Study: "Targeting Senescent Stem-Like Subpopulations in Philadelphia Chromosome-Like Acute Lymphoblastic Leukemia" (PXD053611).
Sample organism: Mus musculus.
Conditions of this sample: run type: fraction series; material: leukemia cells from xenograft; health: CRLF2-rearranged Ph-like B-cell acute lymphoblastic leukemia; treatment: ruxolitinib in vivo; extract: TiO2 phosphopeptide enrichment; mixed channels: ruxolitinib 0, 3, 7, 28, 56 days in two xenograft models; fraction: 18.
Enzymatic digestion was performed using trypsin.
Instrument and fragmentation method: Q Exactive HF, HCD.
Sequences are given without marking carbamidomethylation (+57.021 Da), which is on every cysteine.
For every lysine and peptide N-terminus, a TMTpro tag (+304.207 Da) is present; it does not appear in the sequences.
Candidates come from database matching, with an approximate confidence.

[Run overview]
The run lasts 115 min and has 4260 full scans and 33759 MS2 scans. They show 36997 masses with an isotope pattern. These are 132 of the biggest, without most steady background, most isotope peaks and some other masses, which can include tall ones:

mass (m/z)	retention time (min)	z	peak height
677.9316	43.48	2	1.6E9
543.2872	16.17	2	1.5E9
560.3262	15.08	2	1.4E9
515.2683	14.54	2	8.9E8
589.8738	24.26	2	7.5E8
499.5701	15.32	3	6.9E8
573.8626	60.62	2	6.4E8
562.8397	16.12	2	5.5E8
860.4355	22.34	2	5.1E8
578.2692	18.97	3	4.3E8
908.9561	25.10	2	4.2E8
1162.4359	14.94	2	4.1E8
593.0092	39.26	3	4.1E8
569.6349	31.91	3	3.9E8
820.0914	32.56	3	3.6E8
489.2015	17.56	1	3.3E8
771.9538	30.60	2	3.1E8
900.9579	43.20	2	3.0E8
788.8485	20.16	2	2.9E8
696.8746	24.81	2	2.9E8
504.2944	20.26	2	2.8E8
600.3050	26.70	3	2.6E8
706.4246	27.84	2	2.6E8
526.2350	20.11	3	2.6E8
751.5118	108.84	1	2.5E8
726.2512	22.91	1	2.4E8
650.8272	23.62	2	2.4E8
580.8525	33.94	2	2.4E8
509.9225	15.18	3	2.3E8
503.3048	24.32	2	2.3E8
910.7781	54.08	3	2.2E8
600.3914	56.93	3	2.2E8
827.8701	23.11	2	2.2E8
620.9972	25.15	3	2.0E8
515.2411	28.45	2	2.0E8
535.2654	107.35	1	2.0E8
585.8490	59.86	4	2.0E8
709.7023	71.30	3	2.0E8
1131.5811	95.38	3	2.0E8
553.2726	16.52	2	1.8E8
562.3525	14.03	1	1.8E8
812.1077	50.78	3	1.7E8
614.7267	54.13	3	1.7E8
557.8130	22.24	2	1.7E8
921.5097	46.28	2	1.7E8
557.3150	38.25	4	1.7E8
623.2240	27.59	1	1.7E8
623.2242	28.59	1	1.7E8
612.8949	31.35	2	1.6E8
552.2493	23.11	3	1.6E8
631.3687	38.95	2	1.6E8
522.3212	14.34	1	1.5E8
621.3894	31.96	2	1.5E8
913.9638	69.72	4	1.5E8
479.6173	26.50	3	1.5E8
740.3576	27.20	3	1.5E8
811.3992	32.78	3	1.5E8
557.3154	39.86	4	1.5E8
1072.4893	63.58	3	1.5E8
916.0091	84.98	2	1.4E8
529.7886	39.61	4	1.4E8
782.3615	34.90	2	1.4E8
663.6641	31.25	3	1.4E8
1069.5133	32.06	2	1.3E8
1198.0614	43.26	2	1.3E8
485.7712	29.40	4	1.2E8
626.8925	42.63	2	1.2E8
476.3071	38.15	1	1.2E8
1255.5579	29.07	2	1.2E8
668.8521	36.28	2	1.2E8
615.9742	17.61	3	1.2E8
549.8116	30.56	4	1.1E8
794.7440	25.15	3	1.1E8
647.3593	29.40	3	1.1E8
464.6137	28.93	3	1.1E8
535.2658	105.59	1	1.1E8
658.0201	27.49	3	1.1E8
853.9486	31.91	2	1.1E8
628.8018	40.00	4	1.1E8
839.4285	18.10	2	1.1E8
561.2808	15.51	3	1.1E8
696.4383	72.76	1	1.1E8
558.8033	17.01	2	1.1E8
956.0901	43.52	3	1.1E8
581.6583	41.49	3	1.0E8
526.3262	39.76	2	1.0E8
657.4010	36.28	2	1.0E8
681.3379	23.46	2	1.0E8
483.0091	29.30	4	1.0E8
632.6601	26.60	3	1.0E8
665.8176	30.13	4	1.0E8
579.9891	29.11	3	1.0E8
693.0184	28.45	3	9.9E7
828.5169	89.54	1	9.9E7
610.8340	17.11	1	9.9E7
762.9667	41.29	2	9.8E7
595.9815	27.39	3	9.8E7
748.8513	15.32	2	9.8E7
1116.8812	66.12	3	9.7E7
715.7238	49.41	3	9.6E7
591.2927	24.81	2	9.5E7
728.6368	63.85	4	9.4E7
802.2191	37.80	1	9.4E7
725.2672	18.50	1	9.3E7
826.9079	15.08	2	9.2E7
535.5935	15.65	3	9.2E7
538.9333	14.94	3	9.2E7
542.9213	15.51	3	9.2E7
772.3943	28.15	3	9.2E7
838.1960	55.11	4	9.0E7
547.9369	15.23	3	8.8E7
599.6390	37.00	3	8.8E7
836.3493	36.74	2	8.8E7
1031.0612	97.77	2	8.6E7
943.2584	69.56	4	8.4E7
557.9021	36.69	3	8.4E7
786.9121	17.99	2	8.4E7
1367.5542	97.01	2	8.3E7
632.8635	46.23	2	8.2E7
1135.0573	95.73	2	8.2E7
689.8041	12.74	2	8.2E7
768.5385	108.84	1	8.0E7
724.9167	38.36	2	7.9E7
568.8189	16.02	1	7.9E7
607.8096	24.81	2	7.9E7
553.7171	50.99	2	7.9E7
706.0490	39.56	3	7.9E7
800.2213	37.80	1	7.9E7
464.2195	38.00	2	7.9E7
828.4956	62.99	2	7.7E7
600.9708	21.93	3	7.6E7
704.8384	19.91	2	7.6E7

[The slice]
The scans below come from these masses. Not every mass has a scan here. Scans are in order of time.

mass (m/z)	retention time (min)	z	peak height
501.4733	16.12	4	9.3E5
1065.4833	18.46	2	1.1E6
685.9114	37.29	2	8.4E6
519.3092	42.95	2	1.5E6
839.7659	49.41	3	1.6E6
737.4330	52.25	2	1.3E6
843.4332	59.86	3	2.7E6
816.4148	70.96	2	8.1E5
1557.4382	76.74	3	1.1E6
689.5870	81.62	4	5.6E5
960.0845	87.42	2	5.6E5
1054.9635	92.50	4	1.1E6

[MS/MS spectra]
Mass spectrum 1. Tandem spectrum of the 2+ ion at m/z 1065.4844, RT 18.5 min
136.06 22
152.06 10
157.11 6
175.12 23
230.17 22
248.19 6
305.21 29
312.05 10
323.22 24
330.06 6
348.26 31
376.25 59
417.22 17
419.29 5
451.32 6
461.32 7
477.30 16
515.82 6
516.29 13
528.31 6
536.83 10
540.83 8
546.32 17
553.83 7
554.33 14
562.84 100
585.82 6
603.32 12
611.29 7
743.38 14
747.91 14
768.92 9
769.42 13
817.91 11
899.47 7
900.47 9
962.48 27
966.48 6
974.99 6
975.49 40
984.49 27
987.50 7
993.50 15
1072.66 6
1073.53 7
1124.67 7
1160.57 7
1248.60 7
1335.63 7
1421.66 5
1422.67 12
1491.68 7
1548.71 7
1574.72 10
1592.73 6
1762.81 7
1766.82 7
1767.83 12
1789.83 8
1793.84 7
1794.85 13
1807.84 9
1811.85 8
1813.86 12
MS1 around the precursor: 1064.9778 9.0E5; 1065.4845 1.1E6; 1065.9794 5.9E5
Match: ATS(+79.97)SSSSSSGVGM(+15.99)SVGQGR selected as M+1
Confidence: 0.35
Runners-up: ATSS(+79.97)SSSSSGVGM(+15.99)SVGQGR selected as M+1 (0.15); ATSSS(+79.97)SSSSGVGM(+15.99)SVGQGR selected as M+1 (0.15); ATSSSS(+79.97)SSSGVGM(+15.99)SVGQGR selected as M+1 (0.10); none of these (0.25)
These differ only in where the modification sits.
Ion assignments (first sequence): 157.11: y1-H2O | 175.12: y1 | 305.21: intact tag | 348.26: a1 | 376.25: b1 | 417.22: y4 | 477.30: b2 | 516.29: y5 | 546.32: b3-H3PO4 | 603.32: y6 | 743.38: y8-CH4SO | 899.47: y10-CH4SO | 900.47: y10-CH4SO iso1 | 1073.53: y12-CH4SO | 1160.57: y13-CH4SO | 1421.66: y16-CH4SO | 1422.67: y16-CH4SO iso1

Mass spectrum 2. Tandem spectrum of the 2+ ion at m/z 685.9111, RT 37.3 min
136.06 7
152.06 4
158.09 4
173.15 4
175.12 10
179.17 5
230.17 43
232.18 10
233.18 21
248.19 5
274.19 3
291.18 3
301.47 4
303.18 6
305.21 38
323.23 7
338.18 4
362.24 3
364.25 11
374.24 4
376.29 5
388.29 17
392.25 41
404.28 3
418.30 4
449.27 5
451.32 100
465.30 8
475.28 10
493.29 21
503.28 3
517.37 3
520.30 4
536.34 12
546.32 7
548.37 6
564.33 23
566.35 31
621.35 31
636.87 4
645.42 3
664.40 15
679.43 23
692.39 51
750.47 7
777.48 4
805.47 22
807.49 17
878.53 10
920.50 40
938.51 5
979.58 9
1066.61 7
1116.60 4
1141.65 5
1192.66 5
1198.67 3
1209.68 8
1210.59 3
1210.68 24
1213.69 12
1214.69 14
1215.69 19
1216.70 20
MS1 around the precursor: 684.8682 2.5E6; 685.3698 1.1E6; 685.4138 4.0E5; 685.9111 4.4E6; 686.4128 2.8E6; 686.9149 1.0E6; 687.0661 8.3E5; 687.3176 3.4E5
Match: STAQLDK
Confidence: 0.65
Runners-up: TSAQLDK (0.10); none of these (0.25)
These differ by one swap of neighbours.
Ion assignments (first sequence): 305.21: intact tag | 364.25: a1 | 392.25: b1 | 451.32: y1 | 465.30: a2 | 475.28: b2-H2O | 493.29: b2 | 536.34: a3 | 546.32: b3-H2O | 564.33: b3 | 566.35: y2 | 664.40: a4 | 679.43: y3 | 692.39: b4 | 777.48: a5 | 805.47: b5 | 807.49: y4 | 878.53: y5 | 920.50: b6 | 979.58: y6

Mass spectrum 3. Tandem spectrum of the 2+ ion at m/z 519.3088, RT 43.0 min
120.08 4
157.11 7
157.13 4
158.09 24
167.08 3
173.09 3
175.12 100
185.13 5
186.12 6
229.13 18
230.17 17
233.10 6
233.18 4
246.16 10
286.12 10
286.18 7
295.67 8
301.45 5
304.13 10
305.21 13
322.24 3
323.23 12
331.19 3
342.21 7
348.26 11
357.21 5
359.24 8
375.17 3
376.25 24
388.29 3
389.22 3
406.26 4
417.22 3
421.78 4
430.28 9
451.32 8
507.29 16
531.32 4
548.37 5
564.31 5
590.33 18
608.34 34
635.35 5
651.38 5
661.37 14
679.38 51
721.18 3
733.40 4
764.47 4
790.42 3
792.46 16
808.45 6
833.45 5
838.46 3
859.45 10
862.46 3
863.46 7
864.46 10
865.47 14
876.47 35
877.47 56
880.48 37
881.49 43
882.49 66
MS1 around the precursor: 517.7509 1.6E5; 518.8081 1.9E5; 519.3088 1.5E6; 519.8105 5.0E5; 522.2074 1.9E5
Match: AMTALAR
Confidence: 0.99
Runners-up: none found
Ion assignments: 157.11: y1-H2O | 157.13: int(AL-CO) | 158.09: y1-NH3 | 173.09: int(TA) | 175.12: y1 | 185.13: int(AL) | 229.13: y2-NH3 | 233.10: int(MT) | 246.16: y2 | 286.12: int(MTA-H2O) | 286.18: int(TAL) | 304.13: int(MTA) | 305.21: intact tag | 342.21: y3-NH3 | 348.26: a1 | 357.21: int(TALA) | 359.24: y3 | 376.25: b1 | 417.22: int(MTAL) | 430.28: y4 | 507.29: b2 | 531.32: y5 | 590.33: b3-H2O | 608.34: b3 | 651.38: a4 | 661.37: b4-H2O | 679.38: b4 | 764.47: a5 | 792.46: b5

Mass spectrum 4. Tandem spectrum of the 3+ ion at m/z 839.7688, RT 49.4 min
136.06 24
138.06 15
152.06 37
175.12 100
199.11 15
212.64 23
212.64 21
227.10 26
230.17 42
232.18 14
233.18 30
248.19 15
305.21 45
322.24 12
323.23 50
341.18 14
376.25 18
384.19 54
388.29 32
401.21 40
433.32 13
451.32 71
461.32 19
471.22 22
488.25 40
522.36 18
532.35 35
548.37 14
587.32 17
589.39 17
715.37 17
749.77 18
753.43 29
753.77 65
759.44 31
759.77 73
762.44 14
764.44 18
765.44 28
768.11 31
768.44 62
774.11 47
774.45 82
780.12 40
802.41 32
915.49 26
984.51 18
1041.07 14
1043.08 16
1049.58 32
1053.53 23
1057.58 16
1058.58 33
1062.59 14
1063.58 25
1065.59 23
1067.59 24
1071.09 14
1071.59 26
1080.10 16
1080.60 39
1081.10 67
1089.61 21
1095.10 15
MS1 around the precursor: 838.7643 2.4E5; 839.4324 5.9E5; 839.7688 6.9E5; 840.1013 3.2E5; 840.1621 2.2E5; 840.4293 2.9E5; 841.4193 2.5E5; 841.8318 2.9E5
Match: RKTS(+79.97)SVSS(+79.97)ISQVSPER selected as M+1
Confidence: 0.65
Runners-up: RKTS(+79.97)SVS(+79.97)SISQVSPER selected as M+1 (0.10); RKT(+79.97)SSVSS(+79.97)ISQVSPER selected as M+1 (0.05); none of these (0.20)
These differ only in where the modification sits.
Ion assignments (first sequence): 175.12: y1 | 305.21: intact tag | 384.19: y3-NH3 | 401.21: y3 | 461.32: b1 | 471.22: y4-NH3 | 488.25: y4 | 532.35: b4-H3PO4++ | 587.32: y5 | 715.37: y6 | 802.41: y7 | 915.49: y8 | 984.51: y9-H3PO4

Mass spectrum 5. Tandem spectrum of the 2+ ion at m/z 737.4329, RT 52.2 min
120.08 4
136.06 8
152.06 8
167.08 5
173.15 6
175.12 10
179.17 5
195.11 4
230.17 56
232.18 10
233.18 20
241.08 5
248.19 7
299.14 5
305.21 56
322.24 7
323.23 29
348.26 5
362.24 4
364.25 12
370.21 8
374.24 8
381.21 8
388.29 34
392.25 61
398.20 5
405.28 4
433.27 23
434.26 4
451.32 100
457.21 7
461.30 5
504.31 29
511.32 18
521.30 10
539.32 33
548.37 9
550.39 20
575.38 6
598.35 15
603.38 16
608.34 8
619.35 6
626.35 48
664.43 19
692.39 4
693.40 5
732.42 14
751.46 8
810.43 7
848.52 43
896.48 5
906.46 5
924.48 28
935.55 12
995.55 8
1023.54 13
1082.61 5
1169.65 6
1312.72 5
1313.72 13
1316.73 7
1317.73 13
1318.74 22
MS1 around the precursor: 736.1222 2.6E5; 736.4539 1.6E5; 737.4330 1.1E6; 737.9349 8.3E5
Match: SFSPSNVK
Confidence: 0.99
Runners-up: none found
Ion assignments: 120.08: imm(F) | 299.14: int(PSN) | 305.21: intact tag | 364.25: a1 | 392.25: b1 | 398.20: int(PSNV) | 451.32: y1 | 511.32: a2 | 521.30: b2-H2O | 539.32: b2 | 550.39: y2 | 598.35: a3 | 608.34: b3-H2O | 626.35: b3 | 664.43: y3 | 751.46: y4 | 810.43: b5 | 848.52: y5 | 896.48: a6 | 906.46: b6-H2O | 924.48: b6 | 935.55: y6 | 995.55: a7 | 1023.54: b7 | 1082.61: y7

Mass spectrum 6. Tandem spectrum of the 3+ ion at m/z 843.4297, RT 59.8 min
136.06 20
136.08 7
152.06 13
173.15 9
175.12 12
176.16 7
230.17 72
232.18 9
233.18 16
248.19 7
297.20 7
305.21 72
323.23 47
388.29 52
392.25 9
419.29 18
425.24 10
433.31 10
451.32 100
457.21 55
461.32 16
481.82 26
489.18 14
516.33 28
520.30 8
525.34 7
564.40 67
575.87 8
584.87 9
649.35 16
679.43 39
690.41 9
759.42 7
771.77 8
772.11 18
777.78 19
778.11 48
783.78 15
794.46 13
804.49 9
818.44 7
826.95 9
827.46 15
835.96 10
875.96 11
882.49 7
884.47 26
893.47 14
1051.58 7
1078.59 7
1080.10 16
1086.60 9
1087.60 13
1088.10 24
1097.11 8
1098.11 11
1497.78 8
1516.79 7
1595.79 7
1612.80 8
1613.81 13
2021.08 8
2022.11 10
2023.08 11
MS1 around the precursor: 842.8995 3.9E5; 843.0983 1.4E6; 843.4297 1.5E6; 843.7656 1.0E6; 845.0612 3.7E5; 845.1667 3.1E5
Match: RKS(+79.97)SFS(+79.97)NSADDIK selected as M+1
Confidence: 0.50
Runners-up: RKS(+79.97)SFSNS(+79.97)ADDIK selected as M+1 (0.30); none of these (0.20)
These differ only in where the modification sits.
Ion assignments (first sequence): 305.21: intact tag | 451.32: y1 | 461.32: b1 | 481.82: b3-H3PO4++ | 525.34: b4-H3PO4++ | 564.40: y2 | 679.43: y3 | 794.46: y4

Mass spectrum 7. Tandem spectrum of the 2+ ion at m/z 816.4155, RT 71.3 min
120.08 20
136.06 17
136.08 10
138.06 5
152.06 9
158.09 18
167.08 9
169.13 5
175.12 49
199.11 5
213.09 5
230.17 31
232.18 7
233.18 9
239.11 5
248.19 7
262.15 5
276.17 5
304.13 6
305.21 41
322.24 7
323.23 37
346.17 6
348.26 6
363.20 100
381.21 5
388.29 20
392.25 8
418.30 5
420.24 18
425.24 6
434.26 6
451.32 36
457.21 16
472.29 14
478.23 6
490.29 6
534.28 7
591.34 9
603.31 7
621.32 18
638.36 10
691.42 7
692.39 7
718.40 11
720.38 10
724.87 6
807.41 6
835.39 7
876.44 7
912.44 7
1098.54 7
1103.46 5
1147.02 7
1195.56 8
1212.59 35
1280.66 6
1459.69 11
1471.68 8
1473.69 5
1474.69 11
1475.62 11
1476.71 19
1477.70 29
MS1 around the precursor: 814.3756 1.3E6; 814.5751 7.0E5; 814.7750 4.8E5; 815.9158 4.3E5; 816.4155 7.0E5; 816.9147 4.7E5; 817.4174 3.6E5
Match: DNSVSSFLDSTR
Confidence: 0.99
Runners-up: none found
Ion assignments: 120.08: imm(F) | 158.09: y1-NH3 | 175.12: y1 | 276.17: y2 | 305.21: intact tag | 346.17: y3-NH3 | 363.20: y3 | 392.25: a1 | 420.24: b1 | 478.23: y4 | 534.28: b2 | 603.31: b3-H2O | 621.32: b3 | 692.39: a4 | 720.38: b4 | 876.44: b6-H2O | 912.44: y8 | 1098.54: y10 | 1195.56: y11-NH3 | 1212.59: y11

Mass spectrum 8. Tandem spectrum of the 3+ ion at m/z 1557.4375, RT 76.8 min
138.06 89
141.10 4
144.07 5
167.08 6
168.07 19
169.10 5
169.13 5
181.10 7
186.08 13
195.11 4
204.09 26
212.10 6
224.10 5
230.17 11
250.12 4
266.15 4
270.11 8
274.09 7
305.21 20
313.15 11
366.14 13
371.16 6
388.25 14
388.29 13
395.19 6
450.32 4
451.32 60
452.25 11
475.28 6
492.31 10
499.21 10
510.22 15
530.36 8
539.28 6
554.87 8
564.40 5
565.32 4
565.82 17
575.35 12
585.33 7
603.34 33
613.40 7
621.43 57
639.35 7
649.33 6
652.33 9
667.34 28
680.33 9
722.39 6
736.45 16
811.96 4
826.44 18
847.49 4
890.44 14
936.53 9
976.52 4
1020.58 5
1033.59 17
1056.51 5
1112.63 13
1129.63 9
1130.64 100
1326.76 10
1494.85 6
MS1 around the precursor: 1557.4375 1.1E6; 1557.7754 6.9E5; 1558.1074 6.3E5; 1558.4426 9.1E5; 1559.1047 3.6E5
Match: M(+15.99)SQPGS(+79.97)PSPKTPTPSTPGDTQPNT(+79.97)PAPVPPAEDGIK
Confidence: 0.20
Runners-up: M(+15.99)SQPGS(+79.97)PS(+79.97)PKTPTPSTPGDTQPNTPAPVPPAEDGIK (0.10); M(+15.99)SQPGS(+79.97)PSPKTPT(+79.97)PSTPGDTQPNTPAPVPPAEDGIK (0.10); M(+15.99)SQPGS(+79.97)PSPKTPTPST(+79.97)PGDTQPNTPAPVPPAEDGIK (0.10); none of these (0.50)
These differ only in where the modification sits.
Ion assignments (first sequence): 141.10: int(PA-CO) | 169.10: int(PA) | 195.11: int(PP) | 212.10: int(PN) | 266.15: int(PAP) | 270.11: int(PGD) | 305.21: intact tag | 313.15: int(SQP) | 371.16: int(TPGD) | 395.19: int(PPAE) | 451.32: y1 | 452.25: b1 | 475.28: b2-CH4SO | 499.21: int(PGDTQ) | 510.22: int(PPAED) | 530.36: int(PK) | 539.28: b2 | 564.40: y2 | 565.82: y8++ | 603.34: b3-CH4SO | 621.43: y3 | 639.35: a3 | 649.33: b3-H2O | 667.34: b3 | 736.45: y4 | 847.49: y5-H2O | 890.44: b6-H3PO4 | 936.53: y6 | 1033.59: y7 | 1112.63: y8-H2O | 1130.64: y8 | 1326.76: y10 | 1494.85: y12

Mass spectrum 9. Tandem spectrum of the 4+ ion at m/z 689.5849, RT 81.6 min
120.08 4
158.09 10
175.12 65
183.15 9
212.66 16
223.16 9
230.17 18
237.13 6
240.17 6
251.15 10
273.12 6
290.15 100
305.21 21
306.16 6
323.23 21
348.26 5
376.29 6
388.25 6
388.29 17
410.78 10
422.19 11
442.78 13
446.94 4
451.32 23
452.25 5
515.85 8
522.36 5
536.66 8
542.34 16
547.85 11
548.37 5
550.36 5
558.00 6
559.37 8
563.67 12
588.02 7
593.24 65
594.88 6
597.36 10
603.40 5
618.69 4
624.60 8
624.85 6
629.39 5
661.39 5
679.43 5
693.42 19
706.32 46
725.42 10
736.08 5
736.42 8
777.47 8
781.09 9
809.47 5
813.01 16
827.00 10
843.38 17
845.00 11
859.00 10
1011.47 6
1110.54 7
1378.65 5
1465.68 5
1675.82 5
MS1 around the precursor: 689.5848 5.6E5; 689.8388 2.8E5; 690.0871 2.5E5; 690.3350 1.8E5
Match: M(+15.99)KPLSAS(+79.97)QVS(+79.97)VHIGMDDR
Confidence: 0.55
Runners-up: M(+15.99)KPLS(+79.97)ASQVS(+79.97)VHIGMDDR (0.40)
These differ only in where the modification sits.
Ion assignments (first sequence): 158.09: y1-NH3 | 175.12: y1 | 223.16: int(HI-CO) | 237.13: int(VH) | 251.15: int(HI) | 273.12: y2-NH3 | 290.15: y2 | 305.21: intact tag | 422.19: y7++ | 442.78: b2++ | 452.25: b1 | 547.85: b4++ | 593.24: y5 | 624.60: y16+++ | 661.39: b7-H3PO4++ | 706.32: y6 | 725.42: b8-H3PO4++ | 843.38: y7 | 1011.47: y9-H3PO4 | 1110.54: y10-H3PO4

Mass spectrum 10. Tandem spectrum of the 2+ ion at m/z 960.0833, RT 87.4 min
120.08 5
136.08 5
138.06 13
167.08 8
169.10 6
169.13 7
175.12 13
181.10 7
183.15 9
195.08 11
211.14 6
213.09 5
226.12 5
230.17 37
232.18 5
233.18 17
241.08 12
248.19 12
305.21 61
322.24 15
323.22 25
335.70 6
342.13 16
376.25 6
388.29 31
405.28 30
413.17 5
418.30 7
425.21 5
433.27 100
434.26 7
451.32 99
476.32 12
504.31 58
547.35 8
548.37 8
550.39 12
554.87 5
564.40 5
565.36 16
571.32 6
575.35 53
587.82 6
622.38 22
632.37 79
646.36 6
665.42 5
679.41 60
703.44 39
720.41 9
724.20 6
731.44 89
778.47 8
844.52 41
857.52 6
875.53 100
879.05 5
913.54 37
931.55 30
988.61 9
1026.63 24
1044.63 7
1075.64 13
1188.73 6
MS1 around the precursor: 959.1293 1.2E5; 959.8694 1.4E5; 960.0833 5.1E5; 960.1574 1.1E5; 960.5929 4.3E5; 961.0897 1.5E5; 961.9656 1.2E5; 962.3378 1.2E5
Match: QAAGVISLPVGGNK
Confidence: 0.99
Runners-up: none found
Ion assignments: 183.15: int(LP-CO) | 211.14: int(LP) | 305.21: intact tag | 405.28: a1 | 425.21: int(PVGGN) | 433.27: b1 | 451.32: y1 | 476.32: a2 | 504.31: b2 | 547.35: a3 | 565.36: y2 | 575.35: b3 | 622.38: y3 | 632.37: b4 | 679.41: y4 | 703.44: a5 | 731.44: b5 | 778.47: y5 | 844.52: b6 | 875.53: y6 | 913.54: b7-H2O | 931.55: b7 | 988.61: y7 | 1026.63: b8-H2O | 1044.63: b8 | 1075.64: y8 | 1188.73: y9

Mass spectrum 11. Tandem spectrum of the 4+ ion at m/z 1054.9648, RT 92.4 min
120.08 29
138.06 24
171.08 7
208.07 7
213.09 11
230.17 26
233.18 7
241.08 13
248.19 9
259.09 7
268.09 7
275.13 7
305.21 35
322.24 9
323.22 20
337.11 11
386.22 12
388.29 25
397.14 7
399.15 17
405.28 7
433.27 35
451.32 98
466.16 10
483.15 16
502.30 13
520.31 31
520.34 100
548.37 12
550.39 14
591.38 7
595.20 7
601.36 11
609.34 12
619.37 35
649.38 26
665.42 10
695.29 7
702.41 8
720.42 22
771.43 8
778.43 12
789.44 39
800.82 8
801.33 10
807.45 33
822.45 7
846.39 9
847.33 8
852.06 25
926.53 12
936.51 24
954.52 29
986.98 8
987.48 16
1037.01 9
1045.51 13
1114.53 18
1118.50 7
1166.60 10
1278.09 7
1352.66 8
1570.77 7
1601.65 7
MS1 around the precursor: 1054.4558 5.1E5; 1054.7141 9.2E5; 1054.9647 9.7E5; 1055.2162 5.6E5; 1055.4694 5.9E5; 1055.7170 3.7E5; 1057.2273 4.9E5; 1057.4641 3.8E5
Match: DPDSNPY(+79.97)SLLDNTESDQTADTDASESHHSTNRRR selected as M+1
Confidence: 0.15
Runners-up: DPDS(+79.97)NPYSLLDNTESDQTADTDASESHHSTNRRR selected as M+1 (0.15); DPDS(+79.97)NPYSLLDN(+0.98)TESDQTADTDASESHHSTNRRR (0.10); DPDS(+79.97)N(+0.98)PYSLLDNTESDQTADTDASESHHSTNRRR (0.10); none of these (0.50)
Ion assignments (first sequence): 305.21: intact tag | 386.22: y6-H2O++ | 601.36: y4 | 702.41: y5 | 771.43: y6-H2O | 789.44: y6

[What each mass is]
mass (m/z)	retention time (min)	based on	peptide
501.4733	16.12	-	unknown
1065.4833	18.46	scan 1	ATS(+79.97)SSSSSSGVGM(+15.99)SVGQGR selected as M+1 (only a guess)
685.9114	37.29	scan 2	STAQLDK (uncertain)
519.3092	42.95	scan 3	AMTALAR
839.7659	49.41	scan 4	RKTS(+79.97)SVSS(+79.97)ISQVSPER selected as M+1 (uncertain)
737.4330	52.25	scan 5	SFSPSNVK
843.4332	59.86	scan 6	RKS(+79.97)SFS(+79.97)NSADDIK selected as M+1 (uncertain)
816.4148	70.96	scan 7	DNSVSSFLDSTR
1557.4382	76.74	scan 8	M(+15.99)SQPGS(+79.97)PSPKTPTPSTPGDTQPNT(+79.97)PAPVPPAEDGIK (only a guess)
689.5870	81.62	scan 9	M(+15.99)KPLSAS(+79.97)QVS(+79.97)VHIGMDDR (site uncertain)
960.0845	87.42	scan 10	QAAGVISLPVGGNK
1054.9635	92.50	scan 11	DPDSNPY(+79.97)SLLDNTESDQTADTDASESHHSTNRRR selected as M+1 (only a guess)